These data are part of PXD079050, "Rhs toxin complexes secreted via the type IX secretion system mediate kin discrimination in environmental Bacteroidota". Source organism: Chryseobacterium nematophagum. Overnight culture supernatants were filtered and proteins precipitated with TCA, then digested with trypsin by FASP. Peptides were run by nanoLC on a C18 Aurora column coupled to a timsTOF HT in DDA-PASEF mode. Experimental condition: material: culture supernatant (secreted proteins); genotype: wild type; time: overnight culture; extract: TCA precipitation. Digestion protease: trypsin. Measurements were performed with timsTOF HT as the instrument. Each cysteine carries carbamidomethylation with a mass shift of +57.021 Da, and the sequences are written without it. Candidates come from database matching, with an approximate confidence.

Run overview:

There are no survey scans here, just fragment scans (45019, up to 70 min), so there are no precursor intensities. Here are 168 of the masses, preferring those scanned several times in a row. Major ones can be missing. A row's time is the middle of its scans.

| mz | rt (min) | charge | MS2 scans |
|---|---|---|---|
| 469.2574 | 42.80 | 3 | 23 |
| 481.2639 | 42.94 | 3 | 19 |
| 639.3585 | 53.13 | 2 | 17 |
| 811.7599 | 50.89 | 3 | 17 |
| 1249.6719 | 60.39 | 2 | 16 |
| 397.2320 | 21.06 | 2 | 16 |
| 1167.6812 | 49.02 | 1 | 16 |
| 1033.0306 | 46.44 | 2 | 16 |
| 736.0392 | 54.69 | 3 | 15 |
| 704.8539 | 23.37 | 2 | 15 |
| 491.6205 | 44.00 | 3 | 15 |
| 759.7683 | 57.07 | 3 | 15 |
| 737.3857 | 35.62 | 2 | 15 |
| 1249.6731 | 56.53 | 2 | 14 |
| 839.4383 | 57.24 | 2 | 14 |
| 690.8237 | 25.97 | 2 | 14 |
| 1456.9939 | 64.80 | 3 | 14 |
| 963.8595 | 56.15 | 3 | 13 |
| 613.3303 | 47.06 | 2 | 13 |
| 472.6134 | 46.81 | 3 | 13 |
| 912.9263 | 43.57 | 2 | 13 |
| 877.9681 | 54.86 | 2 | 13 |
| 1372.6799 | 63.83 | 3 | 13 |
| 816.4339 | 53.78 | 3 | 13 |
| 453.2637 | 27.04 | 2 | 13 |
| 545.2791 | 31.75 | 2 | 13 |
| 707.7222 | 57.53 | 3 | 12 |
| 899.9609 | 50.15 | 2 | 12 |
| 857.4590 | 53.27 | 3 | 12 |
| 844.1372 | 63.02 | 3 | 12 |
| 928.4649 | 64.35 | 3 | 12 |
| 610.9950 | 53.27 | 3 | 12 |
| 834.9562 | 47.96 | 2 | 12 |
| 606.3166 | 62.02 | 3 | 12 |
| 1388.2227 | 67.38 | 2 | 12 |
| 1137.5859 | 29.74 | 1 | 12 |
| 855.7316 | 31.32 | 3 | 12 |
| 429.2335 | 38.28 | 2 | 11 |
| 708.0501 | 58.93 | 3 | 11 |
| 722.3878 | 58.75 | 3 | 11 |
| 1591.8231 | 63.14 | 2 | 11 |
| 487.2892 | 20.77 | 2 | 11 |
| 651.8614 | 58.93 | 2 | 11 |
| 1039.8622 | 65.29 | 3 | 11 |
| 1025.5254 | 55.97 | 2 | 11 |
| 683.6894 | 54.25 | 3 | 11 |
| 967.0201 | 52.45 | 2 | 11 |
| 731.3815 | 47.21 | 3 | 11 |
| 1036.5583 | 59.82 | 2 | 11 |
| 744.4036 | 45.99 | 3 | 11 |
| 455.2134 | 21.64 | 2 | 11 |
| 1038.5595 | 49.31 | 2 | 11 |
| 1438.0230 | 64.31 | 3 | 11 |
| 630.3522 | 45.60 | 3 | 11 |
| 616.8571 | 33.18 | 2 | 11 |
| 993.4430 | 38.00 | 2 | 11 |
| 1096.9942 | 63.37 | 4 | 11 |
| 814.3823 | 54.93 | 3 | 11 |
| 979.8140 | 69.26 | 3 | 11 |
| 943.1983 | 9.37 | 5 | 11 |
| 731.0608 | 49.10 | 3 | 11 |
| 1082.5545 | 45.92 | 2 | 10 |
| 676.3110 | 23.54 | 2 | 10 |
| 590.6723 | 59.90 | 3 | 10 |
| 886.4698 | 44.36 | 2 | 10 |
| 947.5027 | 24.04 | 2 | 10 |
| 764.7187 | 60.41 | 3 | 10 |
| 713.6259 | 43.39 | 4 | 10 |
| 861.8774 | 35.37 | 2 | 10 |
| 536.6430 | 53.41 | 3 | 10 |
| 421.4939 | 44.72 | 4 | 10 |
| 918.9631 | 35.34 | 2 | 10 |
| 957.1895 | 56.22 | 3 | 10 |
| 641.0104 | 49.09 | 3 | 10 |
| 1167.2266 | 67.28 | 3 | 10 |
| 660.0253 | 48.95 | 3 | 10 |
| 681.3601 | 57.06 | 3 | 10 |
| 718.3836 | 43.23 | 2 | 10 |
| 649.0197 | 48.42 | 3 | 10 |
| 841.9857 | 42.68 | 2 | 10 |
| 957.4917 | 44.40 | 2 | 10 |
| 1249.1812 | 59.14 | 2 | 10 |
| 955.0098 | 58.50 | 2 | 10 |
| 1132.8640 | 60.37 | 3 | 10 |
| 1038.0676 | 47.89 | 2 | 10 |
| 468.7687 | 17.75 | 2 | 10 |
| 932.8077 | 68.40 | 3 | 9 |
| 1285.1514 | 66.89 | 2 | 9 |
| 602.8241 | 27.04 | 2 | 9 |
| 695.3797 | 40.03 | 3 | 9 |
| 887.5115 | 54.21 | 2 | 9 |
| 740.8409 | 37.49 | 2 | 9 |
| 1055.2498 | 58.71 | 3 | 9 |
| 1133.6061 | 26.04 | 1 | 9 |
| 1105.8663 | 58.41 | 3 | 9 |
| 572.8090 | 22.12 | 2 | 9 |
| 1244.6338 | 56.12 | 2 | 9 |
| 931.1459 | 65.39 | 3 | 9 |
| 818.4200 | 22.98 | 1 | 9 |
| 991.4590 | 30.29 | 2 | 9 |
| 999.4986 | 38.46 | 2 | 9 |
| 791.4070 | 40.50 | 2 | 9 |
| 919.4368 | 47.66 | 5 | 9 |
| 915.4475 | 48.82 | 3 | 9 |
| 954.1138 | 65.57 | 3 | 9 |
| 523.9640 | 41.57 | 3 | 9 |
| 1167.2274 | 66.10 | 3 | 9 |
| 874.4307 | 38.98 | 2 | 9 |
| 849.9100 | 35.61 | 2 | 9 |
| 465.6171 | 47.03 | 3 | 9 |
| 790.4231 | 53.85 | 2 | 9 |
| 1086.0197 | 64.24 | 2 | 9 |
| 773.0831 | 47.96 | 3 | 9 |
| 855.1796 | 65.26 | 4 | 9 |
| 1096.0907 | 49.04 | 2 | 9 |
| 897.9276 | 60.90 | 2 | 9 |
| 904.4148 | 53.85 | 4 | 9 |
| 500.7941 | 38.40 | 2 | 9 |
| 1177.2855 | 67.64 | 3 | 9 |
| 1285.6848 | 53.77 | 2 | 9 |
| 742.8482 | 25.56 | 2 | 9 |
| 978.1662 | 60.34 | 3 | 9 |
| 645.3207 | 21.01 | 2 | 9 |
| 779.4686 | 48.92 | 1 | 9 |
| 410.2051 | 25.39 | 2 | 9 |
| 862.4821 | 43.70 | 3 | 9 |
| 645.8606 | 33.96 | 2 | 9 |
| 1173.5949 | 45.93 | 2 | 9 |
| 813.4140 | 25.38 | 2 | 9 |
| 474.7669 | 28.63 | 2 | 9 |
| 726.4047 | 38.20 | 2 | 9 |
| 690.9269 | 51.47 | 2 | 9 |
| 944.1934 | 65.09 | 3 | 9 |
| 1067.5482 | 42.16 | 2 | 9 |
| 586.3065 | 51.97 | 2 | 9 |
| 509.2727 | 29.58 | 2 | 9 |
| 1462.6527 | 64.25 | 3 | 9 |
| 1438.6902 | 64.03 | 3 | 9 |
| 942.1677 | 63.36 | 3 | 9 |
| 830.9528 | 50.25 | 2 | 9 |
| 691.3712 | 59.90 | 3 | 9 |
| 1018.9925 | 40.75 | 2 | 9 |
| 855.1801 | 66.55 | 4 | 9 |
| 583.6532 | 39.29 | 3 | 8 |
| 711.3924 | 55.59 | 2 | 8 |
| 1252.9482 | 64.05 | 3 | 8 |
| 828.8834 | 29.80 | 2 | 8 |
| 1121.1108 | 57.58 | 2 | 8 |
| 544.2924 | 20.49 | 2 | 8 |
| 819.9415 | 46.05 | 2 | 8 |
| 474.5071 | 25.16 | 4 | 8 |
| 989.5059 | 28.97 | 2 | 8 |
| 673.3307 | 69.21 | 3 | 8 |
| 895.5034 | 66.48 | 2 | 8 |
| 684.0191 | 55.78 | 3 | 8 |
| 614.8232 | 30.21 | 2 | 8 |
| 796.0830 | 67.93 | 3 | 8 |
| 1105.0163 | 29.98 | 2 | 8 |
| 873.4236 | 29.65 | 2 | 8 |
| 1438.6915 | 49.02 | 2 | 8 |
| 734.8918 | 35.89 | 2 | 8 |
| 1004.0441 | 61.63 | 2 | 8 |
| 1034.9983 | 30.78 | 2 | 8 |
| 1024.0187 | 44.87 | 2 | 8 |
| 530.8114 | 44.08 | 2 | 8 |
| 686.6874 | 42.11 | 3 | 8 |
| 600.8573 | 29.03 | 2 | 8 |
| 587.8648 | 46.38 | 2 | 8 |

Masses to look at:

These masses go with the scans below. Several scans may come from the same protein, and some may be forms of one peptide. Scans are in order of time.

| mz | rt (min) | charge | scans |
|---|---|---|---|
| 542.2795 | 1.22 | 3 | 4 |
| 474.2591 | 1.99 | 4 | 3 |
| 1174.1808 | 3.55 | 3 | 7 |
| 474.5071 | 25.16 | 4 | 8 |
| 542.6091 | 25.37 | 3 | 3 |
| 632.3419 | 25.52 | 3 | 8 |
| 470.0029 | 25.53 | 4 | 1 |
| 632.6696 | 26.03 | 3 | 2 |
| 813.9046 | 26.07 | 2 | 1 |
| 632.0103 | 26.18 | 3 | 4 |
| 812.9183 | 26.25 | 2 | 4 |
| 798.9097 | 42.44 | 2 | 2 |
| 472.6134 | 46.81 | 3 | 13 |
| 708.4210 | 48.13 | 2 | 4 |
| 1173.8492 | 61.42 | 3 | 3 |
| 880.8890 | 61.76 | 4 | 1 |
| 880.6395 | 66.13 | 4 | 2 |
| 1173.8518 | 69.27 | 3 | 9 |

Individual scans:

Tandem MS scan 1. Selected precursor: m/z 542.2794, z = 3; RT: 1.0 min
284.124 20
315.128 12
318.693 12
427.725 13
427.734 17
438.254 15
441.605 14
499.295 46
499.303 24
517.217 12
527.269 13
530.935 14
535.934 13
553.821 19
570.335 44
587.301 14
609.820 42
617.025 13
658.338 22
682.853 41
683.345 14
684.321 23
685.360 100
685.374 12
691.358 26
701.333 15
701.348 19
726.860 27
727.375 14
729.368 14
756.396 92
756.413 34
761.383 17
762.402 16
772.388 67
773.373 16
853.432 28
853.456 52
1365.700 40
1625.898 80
Likeliest peptide: TEKVENAPADAPNIR, probability 99%
Protein: DUF4377 domain-containing protein (D1632_13640, A0A3M7LC77)
Peak identities:
y4	499.30
y5	570.34
y6	685.36
y7	756.40
y8	853.46
y14++	762.40
b5	587.30
b6	701.35
b7	772.39
b6-H2O	683.35
b6-NH3	684.32
int PAD	284.12
int ENA	315.13

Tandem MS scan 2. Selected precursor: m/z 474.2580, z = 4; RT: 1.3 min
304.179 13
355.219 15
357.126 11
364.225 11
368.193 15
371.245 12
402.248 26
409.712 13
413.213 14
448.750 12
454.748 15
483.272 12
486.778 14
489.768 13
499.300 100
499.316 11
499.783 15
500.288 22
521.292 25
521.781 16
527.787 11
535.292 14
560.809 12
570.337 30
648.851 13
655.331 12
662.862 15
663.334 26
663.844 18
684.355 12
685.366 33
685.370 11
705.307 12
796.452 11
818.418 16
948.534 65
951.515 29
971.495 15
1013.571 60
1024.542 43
Relative to scan 1, this peptide measures about 269.19 Da heavier. Shared peaks include scan 1's y4, y5 and y6.
Likeliest peptide: IRTEKVENAPADAPNIR, probability 99%
Protein: DUF4377 domain-containing protein (D1632_13640, A0A3M7LC77)
Peak identities:
y3	402.25
y4	499.30
y5	570.34
y6	685.37
b3	371.25
b4	500.29
b6++	364.23
b9++	521.29
b6-H2O++	355.22
b9-NH3	1024.54
b10-H2O++	560.81

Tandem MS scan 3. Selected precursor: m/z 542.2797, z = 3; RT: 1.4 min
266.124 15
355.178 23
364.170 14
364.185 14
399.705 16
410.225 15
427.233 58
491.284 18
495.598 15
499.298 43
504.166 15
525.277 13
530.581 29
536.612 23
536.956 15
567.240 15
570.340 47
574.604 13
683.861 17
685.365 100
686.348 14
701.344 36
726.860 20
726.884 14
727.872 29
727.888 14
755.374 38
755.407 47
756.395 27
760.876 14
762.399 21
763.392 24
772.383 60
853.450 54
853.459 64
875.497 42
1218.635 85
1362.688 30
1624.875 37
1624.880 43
Same precursor as scan 1 and at about the same time. Shared peaks include scan 1's b6, b7, y4, y5, y6, y7, y8 and y14++.
Likeliest peptide: TEKVENAPADAPNIR, probability 99%
Protein: DUF4377 domain-containing protein (D1632_13640, A0A3M7LC77)
Peak identities:
y4	499.30
y5	570.34
y6	685.37
y7	756.40
y8	853.45
y8++	427.23
y14++	762.40
b6	701.34
b7	772.38
parent-NH3+++	536.61

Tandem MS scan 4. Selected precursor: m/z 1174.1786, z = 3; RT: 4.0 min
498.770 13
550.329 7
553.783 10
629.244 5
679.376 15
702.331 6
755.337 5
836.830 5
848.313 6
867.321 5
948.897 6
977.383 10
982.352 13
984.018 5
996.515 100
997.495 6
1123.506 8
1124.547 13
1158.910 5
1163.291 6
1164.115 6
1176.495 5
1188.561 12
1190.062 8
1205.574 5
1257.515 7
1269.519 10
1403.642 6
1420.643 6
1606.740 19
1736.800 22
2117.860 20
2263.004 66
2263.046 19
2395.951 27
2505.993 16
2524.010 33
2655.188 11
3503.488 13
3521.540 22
Likeliest peptide: ESFSN(deam)DWDYIDNGQIEGFDYQPGYEYVLR, probability 70%; or ESFSNDWDYIDNGQIEGFDYQPGYEYVLR at M+1, probability 5%; or ESFSNDWDYIDNGQIEGFDYQ(deam)PGYEYVLR, probability 5%
Protein: DUF4377 domain-containing protein (D1632_13640, A0A3M7LC77), if the peptide is right
Peak identities for the first candidate:
y4	550.33
y5	679.38
y8	996.52
y8++	498.77
y13	1606.74
y19	2263.05
y20++	1188.56
y23++	1420.64
b7	867.32
b8	982.35
y9-H2O++	553.78
y19-NH3++	1123.51

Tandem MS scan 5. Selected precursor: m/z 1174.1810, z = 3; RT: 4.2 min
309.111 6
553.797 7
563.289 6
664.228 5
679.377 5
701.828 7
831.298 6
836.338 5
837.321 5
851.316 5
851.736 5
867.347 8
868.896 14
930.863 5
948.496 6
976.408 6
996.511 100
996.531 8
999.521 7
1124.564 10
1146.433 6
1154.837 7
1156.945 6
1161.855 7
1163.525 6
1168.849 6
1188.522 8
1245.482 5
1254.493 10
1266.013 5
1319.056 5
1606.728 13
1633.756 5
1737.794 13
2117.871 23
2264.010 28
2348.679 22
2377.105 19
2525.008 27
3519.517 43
Likeliest peptide: ESFSNDWDYIDN(deam)GQIEGFDYQPGYEYVLR, probability 60%; or ESFSNDWDYIDNGQ(deam)IEGFDYQPGYEYVLR, probability 15%; or ESFSNDWDYIDNGQIEGFDYQPGYEYVLR at M+1, probability 10%
Protein: DUF4377 domain-containing protein (D1632_13640, A0A3M7LC77)
Peak identities for the first candidate:
y5	679.38
y8	996.51
y9	1124.56
y11++	701.83
y13	1606.73
y19	2264.01
y20	2377.11
b21	2525.01

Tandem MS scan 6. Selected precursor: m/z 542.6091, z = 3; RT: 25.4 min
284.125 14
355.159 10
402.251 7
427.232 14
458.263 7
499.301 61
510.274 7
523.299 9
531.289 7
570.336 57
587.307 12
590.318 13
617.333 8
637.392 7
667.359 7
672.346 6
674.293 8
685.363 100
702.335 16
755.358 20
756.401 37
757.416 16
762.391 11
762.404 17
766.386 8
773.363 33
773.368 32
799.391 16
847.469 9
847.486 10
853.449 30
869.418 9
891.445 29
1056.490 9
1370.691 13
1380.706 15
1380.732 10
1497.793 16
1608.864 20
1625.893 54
Compared with scan 3, this peptide measures about 0.99 Da heavier. Recurring here: scan 3's y4, y5, y6, y7, y8 and y8++. Shifted by that mass: that scan's b6 to 702.34, b7 to 773.37.
Likeliest peptide: TEKVEN(deam)APADAPNIR, probability 99%
Protein: DUF4377 domain-containing protein (D1632_13640, A0A3M7LC77)
Peak identities:
y3	402.25
y4	499.30
y5	570.34
y6	685.36
y7	756.40
y8	853.45
y8++	427.23
b4	458.26
b5	587.31
b6	702.34
b7	773.37
b10	1056.49
y6-H2O	667.36
b7-H2O	755.36
int N(deam)AP	284.13

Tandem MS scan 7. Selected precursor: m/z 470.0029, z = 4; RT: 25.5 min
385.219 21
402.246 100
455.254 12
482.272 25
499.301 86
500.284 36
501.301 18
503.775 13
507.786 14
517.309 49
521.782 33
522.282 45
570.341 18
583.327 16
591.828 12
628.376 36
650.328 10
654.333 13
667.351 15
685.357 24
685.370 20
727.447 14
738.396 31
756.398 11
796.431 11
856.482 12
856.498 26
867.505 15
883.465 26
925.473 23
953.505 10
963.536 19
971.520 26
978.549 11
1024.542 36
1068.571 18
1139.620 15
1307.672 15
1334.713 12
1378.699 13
Against scan 2, the neutral mass is about 17.02 Da lighter. The peaks in common include scan 2's b4, y3, y4, y5 and y6.
Likeliest peptide: IRTEKVEN(-nh3)APADAPNIR, probability 75%
Protein: DUF4377 domain-containing protein (D1632_13640, A0A3M7LC77), if the peptide is right
Peak identities:
y3	402.25
y4	499.30
y5	570.34
y6	685.36
y7	756.40
b4	500.28
b5	628.38
b6	727.45
b7	856.48
b8	953.51
b9	1024.54
b12	1307.67
b12++	654.33
b13	1378.70
y3-NH3	385.22
y6-H2O	667.35
y7-H2O	738.40
b4-H2O	482.27
b9-H2O++	503.78

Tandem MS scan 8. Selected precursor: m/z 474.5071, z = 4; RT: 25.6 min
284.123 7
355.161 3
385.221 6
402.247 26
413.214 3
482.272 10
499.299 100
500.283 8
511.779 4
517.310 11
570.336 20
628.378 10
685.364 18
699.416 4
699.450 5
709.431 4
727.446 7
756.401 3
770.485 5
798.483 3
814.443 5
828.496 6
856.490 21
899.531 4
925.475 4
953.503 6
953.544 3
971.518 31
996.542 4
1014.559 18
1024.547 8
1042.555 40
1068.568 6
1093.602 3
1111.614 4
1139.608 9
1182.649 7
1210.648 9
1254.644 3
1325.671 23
Relative to scan 2, the neutral mass is about 1.00 Da heavier. Shared peaks include that scan's b4, y3, y4, y5 and y6.
Likeliest peptide: IRTEKVEN(deam)APADAPNIR, probability 98%
Protein: DUF4377 domain-containing protein (D1632_13640, A0A3M7LC77)
Peak identities:
y3	402.25
y4	499.30
y5	570.34
y6	685.36
y7	756.40
b4	500.28
b5	628.38
b6	727.45
b7	856.49
b8	971.52
b9	1042.56
b10	1139.61
b11	1210.65
b12	1325.67
y3-NH3	385.22
b4-H2O	482.27
b6-H2O	709.43
b8-H2O	953.50
b9-H2O	1024.55
a6	699.45
a7	828.50
a9	1014.56
a10	1111.61
a11	1182.65
int N(deam)AP	284.12
int N(deam)APA	355.16

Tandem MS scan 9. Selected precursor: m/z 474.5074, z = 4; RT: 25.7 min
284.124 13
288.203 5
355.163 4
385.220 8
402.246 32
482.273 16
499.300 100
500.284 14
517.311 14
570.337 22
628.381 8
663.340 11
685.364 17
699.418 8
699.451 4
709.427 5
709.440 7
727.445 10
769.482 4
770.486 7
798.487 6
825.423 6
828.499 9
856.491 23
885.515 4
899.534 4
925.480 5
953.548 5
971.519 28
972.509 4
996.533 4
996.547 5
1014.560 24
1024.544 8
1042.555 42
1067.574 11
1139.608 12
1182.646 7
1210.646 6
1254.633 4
Same precursor as scan 8 and at about the same time. Recurring here: scan 8's b8, b9, b10, b11, y3, y4, y5 and y6.
Likeliest peptide: IRTEKVEN(deam)APADAPNIR, probability 98%
Protein: DUF4377 domain-containing protein (D1632_13640, A0A3M7LC77)
Peak identities:
y2	288.20
y3	402.25
y4	499.30
y5	570.34
y6	685.36
b4	500.28
b5	628.38
b6	727.45
b7	856.49
b8	971.52
b9	1042.56
b10	1139.61
b11	1210.65
b12++	663.34
y3-NH3	385.22
b4-H2O	482.27
b6-H2O	709.44
b9-H2O	1024.54
a6	699.45
a7	828.50
a9	1014.56
a11	1182.65
int N(deam)AP	284.12
int N(deam)APA	355.16

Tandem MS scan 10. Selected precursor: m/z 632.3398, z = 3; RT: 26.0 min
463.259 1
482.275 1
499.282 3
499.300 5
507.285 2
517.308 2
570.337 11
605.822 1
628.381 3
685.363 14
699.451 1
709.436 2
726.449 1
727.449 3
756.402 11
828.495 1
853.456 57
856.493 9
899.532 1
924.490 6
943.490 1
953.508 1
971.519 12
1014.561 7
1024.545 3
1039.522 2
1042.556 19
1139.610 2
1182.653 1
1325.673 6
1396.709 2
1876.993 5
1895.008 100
Same neutral mass as scan 8, at another charge and at about the same time. Recurring here: scan 8's b8, b9, b10, b12, y4, y5, y6 and y7.
Likeliest peptide: IRTEKVEN(deam)APADAPNIR, probability 99%
Protein: DUF4377 domain-containing protein (D1632_13640, A0A3M7LC77)
Peak identities:
y4	499.30
y5	570.34
y6	685.36
y7	756.40
y8	853.46
y9	924.49
y10	1039.52
b5	628.38
b6	727.45
b7	856.49
b8	971.52
b9	1042.56
b10	1139.61
b11++	605.82
b12	1325.67
b13	1396.71
b4-H2O	482.28
b6-H2O	709.44
b8-H2O	953.51
b9-H2O	1024.55
a6	699.45
a7	828.50
a9	1014.56
parent	1895.01

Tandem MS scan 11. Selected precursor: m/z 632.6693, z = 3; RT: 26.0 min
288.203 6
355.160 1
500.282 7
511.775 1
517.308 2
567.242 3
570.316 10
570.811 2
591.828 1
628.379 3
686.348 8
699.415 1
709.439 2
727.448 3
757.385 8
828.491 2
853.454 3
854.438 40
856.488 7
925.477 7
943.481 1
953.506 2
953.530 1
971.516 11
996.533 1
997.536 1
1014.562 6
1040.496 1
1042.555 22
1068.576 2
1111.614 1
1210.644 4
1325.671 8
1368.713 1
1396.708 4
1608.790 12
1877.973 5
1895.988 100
Relative to scan 9, the neutral mass is about 0.99 Da heavier. Shared peaks include that scan's b4, b5, b6, b7, b8, b9, b11 and y2. Moved by the same mass: that scan's y6 to 686.35.
Likeliest peptide: IRTEKVEN(deam)APADAPN(deam)IR, probability 99%
Protein: DUF4377 domain-containing protein (D1632_13640, A0A3M7LC77)
Peak identities:
y2	288.20
y6	686.35
y7	757.39
y8	854.44
y9	925.48
y10	1040.50
b4	500.28
b5	628.38
b6	727.45
b7	856.49
b8	971.52
b9	1042.56
b11	1210.64
b12	1325.67
b13	1396.71
b15	1608.79
b6-H2O	709.44
b8-H2O	953.51
a7	828.49
a9	1014.56
a13	1368.71
parent	1895.99
int N(deam)APA	355.16
int PADAPN(deam)	567.24

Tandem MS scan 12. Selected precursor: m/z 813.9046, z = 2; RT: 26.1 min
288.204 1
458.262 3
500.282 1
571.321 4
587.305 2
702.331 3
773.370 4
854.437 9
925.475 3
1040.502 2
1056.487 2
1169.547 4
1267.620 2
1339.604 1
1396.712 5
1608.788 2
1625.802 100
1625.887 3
Against scan 6, the neutral mass is about 0.99 Da heavier. The peaks in common include that scan's b4, b5, b6, b7 and b10. Shifted by that mass: that scan's y4 to 500.28, y5 to 571.32, y8 to 854.44.
Likeliest peptide: TEKVEN(deam)APADAPN(deam)IR, probability 99%
Protein: DUF4377 domain-containing protein (D1632_13640, A0A3M7LC77)
Peak identities:
y2	288.20
y4	500.28
y5	571.32
y8	854.44
y9	925.48
y10	1040.50
y11	1169.55
y13	1396.71
b4	458.26
b5	587.31
b6	702.33
b7	773.37
b10	1056.49
b13	1339.60

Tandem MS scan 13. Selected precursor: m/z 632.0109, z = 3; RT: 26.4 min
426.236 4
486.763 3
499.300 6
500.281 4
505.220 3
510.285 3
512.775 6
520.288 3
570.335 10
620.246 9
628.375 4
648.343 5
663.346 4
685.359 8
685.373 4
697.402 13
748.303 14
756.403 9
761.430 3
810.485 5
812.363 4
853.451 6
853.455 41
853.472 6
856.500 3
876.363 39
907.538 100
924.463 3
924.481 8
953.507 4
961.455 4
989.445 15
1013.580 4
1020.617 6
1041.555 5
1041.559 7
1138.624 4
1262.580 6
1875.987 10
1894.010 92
The same neutral mass as scan 2, in a different charge state, but 25 min later. Shared peaks include that scan's b4, y4, y5 and y6.
Likeliest peptide: IRTEKVENAPADAPNIR, probability 99%
Protein: DUF4377 domain-containing protein (D1632_13640, A0A3M7LC77)
Peak identities:
y4	499.30
y5	570.34
y6	685.36
y7	756.40
y8	853.45
y9	924.48
b4	500.28
b5	628.38
b7	856.50
b9	1041.56
b10	1138.62
b8-NH3	953.51
b9-NH3++	512.78
parent	1894.01

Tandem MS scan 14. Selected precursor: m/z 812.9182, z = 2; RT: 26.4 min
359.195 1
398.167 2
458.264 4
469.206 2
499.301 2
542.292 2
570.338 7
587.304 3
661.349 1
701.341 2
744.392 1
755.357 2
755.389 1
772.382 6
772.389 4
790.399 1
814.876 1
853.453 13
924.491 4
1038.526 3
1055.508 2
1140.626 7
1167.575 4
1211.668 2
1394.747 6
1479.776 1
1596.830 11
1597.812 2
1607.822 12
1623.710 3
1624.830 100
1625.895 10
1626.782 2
Same neutral mass as scan 3, at another charge, but 25 min later. Shared peaks include scan 3's b6, b7, y4, y5 and y8.
Likeliest peptide: TEKVENAPADAPNIR, probability 99%
Protein: DUF4377 domain-containing protein (D1632_13640, A0A3M7LC77)
Peak identities:
y4	499.30
y5	570.34
y8	853.45
y9	924.49
y10	1038.53
y11	1167.58
y13	1394.75
b3	359.20
b4	458.26
b5	587.30
b6	701.34
b7	772.38
b10	1055.51
b7-NH3	755.36
a7	744.39
parent	1624.83
int DAPN	398.17

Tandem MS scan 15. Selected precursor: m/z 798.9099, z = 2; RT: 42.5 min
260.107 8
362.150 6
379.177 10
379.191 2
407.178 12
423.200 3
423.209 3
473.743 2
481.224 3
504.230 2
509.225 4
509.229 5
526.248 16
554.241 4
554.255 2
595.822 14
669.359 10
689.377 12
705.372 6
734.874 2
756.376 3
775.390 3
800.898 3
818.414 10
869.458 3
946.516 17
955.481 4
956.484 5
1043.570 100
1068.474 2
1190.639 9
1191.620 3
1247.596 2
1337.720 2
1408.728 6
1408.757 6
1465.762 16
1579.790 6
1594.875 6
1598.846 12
Likeliest peptide: MGAFFPKECLQIR, probability 99%
Protein: DUF4377 domain-containing protein (D1632_13640, A0A3M7LC77)
Peak identities:
y5	689.38
y6	818.41
y7	946.52
y8	1043.57
y9	1190.64
y9++	595.82
y10	1337.72
y10++	669.36
y11	1408.73
y12	1465.76
b3	260.11
b4	407.18
b5	554.24
b9	1068.47
a5	526.25
int GAFF	423.20
int PKECLQ	756.38

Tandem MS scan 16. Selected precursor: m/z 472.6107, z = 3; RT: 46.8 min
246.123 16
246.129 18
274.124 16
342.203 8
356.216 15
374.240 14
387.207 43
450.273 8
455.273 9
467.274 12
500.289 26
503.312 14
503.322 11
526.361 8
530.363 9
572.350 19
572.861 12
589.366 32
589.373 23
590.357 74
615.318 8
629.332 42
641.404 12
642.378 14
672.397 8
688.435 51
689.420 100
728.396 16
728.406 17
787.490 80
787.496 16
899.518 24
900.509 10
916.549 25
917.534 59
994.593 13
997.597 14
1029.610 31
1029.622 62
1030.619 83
Likeliest peptide: CILLEVVSKVQK, probability 90%
Protein: DUF4377 domain-containing protein (D1632_13640, A0A3M7LC77)
Peak identities:
y3	374.24
y5	589.37
y6	688.44
y7	787.50
y8	916.55
y9	1029.62
b2	274.12
b3	387.21
b4	500.29
b5	629.33
b6	728.40
y5-NH3	572.35
y8-NH3	899.52
a2	246.13
int LEV	342.20
int LLE	356.22

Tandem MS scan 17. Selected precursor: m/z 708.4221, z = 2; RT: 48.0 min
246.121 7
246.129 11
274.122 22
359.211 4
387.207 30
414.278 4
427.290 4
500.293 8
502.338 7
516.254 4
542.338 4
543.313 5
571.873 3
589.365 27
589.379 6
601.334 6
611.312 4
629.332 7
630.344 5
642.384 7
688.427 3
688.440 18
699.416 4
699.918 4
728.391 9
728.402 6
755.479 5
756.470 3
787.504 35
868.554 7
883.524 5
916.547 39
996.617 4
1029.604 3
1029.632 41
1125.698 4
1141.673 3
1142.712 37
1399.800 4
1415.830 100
Same neutral mass as scan 16, in a different charge state. Recurring here: that scan's b4, b5, b6, y5, y6, y7, y8 and y9.
Likeliest peptide: CILLEVVSKVQK, probability 99%
Protein: DUF4377 domain-containing protein (D1632_13640, A0A3M7LC77)
Peak identities:
y4	502.34
y5	589.37
y6	688.44
y7	787.50
y8	916.55
y9	1029.63
y10	1142.71
b2	274.12
b3	387.21
b4	500.29
b5	629.33
b6	728.40
b10	1141.67
y10-NH3	1125.70
b5-H2O	611.31
a2	246.13
a3	359.21
a5	601.33
parent-H2O++	699.42
parent-NH3++	699.92
parent	1415.83

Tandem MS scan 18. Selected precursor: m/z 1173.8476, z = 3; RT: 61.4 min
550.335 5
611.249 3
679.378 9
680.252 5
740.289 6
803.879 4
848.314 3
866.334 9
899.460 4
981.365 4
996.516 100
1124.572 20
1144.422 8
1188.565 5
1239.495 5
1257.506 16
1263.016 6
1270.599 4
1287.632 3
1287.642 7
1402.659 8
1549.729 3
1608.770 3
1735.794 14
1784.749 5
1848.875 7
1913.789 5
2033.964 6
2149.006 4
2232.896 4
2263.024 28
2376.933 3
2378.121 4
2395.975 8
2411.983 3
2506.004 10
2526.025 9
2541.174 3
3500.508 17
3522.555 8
Likeliest peptide: ESFSNDWDYIDNGQIEGFDYQPGYEYVLR, probability 99%
Protein: DUF4377 domain-containing protein (D1632_13640, A0A3M7LC77)
Peak identities:
y4	550.34
y5	679.38
y7	899.46
y8	996.52
y9	1124.57
y10	1287.64
y11	1402.66
y12	1549.73
y13++	803.88
y14	1735.79
y15	1848.88
y17	2033.96
y19	2263.02
y20++	1188.57
b6	680.25
b7	866.33
b8	981.37
b9	1144.42
b10	1257.51
b15	1784.75
b16	1913.79
b19	2232.90
b20	2395.98
y10-NH3	1270.60
b7-H2O	848.31
b10-H2O	1239.50
b21-H2O	2506.00

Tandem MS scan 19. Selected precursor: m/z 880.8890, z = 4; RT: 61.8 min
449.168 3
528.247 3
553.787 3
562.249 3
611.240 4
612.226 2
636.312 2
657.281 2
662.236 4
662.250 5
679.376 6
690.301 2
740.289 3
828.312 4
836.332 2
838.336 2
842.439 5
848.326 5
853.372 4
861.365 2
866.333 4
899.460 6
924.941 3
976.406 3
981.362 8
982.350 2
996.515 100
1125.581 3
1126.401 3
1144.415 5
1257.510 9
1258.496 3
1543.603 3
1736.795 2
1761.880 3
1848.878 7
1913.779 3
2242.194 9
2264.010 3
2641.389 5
Likeliest peptide: ESFSNDWDYIDNGQIEGFDYQPGYEYVLR at M+1, probability 90%
Protein: DUF4377 domain-containing protein (D1632_13640, A0A3M7LC77)
Peak identities:
y5	679.38
y6	842.44
y7	899.46
y8	996.52
y15	1848.88
y15++	924.94
b7	866.33
b8	981.36
b9	1144.42
b10	1257.51
b13	1543.60
b16	1913.78
y9-H2O++	553.79
b6-H2O	662.24
b7-H2O	848.33
b9-H2O	1126.40
a7	838.34
int EGFD	449.17

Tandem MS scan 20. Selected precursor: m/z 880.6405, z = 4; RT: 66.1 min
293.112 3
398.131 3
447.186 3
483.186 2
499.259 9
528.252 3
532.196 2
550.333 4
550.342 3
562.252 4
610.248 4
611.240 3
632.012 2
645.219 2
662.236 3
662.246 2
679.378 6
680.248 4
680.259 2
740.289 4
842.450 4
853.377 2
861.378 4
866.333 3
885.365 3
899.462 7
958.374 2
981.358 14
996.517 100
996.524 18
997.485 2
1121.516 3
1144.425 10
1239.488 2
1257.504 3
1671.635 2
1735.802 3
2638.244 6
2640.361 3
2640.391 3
Same neutral mass as scan 18, in a different charge state, but 5 min later. Recurring here: scan 18's b8, b9, b10, y4, y5, y7, y8 and y14.
Likeliest peptide: ESFSNDWDYIDNGQIEGFDYQPGYEYVLR, probability 90%
Protein: DUF4377 domain-containing protein (D1632_13640, A0A3M7LC77)
Peak identities:
y4	550.33
y5	679.38
y6	842.45
y7	899.46
y8	996.52
y14	1735.80
b6	680.25
b7	866.33
b8	981.36
b9	1144.43
b10	1257.50
b6-H2O	662.25
b10-H2O	1239.49
int YE	293.11
int PGYE	447.19
int GFDY	483.19
int PGYEY	610.25

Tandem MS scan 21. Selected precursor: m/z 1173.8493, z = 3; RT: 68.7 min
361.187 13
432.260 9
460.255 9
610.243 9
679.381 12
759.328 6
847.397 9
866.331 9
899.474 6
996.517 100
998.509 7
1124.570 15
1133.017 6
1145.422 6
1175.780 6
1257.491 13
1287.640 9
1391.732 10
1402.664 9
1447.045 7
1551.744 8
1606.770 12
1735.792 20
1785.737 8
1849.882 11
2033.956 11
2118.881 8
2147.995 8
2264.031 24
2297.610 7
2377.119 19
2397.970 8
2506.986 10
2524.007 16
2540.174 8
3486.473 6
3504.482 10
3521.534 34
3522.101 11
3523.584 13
The same precursor as scan 18, but 7 min later. Recurring here: that scan's y5, y7, y8, y9, y10, y11, y14 and y17.
Likeliest peptide: ESFSNDWDYIDNGQIEGFDYQPGYEYVLR, probability 90%
Protein: DUF4377 domain-containing protein (D1632_13640, A0A3M7LC77)
Peak identities:
y5	679.38
y7	899.47
y8	996.52
y9	1124.57
y10	1287.64
y11	1402.66
y13	1606.77
y14	1735.79
y17	2033.96
y18	2148.00
b7	866.33
b10	1257.49
b21	2524.01
b21-NH3	2506.99

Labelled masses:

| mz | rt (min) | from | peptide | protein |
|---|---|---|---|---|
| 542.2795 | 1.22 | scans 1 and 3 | TEKVENAPADAPNIR | DUF4377 domain-containing protein (A0A3M7LC77) |
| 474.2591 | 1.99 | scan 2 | IRTEKVENAPADAPNIR | DUF4377 domain-containing protein (A0A3M7LC77) |
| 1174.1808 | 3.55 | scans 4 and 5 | ESFSN(deam)DWDYIDNGQIEGFDYQPGYEYVLR (uncertain) | DUF4377 domain-containing protein (A0A3M7LC77), if the peptide is right |
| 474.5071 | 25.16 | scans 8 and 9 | IRTEKVEN(deam)APADAPNIR | DUF4377 domain-containing protein (A0A3M7LC77) |
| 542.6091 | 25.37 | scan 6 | TEKVEN(deam)APADAPNIR | DUF4377 domain-containing protein (A0A3M7LC77) |
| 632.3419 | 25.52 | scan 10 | IRTEKVEN(deam)APADAPNIR | DUF4377 domain-containing protein (A0A3M7LC77) |
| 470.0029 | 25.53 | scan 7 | IRTEKVEN(-nh3)APADAPNIR (uncertain) | DUF4377 domain-containing protein (A0A3M7LC77), if the peptide is right |
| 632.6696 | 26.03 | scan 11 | IRTEKVEN(deam)APADAPN(deam)IR | DUF4377 domain-containing protein (A0A3M7LC77) |
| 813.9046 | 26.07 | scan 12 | TEKVEN(deam)APADAPN(deam)IR | DUF4377 domain-containing protein (A0A3M7LC77) |
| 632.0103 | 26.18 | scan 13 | IRTEKVENAPADAPNIR | DUF4377 domain-containing protein (A0A3M7LC77) |
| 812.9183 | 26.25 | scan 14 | TEKVENAPADAPNIR | DUF4377 domain-containing protein (A0A3M7LC77) |
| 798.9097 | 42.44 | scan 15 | MGAFFPKECLQIR | DUF4377 domain-containing protein (A0A3M7LC77) |
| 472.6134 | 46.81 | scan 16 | CILLEVVSKVQK | DUF4377 domain-containing protein (A0A3M7LC77) |
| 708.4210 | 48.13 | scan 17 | CILLEVVSKVQK | DUF4377 domain-containing protein (A0A3M7LC77) |
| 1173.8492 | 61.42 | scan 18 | ESFSNDWDYIDNGQIEGFDYQPGYEYVLR | DUF4377 domain-containing protein (A0A3M7LC77) |
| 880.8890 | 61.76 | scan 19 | ESFSNDWDYIDNGQIEGFDYQPGYEYVLR at M+1 | DUF4377 domain-containing protein (A0A3M7LC77) |
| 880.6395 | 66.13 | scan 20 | ESFSNDWDYIDNGQIEGFDYQPGYEYVLR | DUF4377 domain-containing protein (A0A3M7LC77) |
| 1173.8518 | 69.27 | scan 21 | ESFSNDWDYIDNGQIEGFDYQPGYEYVLR | DUF4377 domain-containing protein (A0A3M7LC77) |

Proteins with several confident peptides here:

- Scans 1, 2, 3, 5, 6, 8, 9, 10, 11, 12, 13, 14, 15, 16, 17, 18, 19, 20 and 21: 5 peptides of DUF4377 domain-containing protein (D1632_13640, A0A3M7LC77). These scans cover residues 1-71 of its 71 residues. Scans 4 and 7 may belong here too.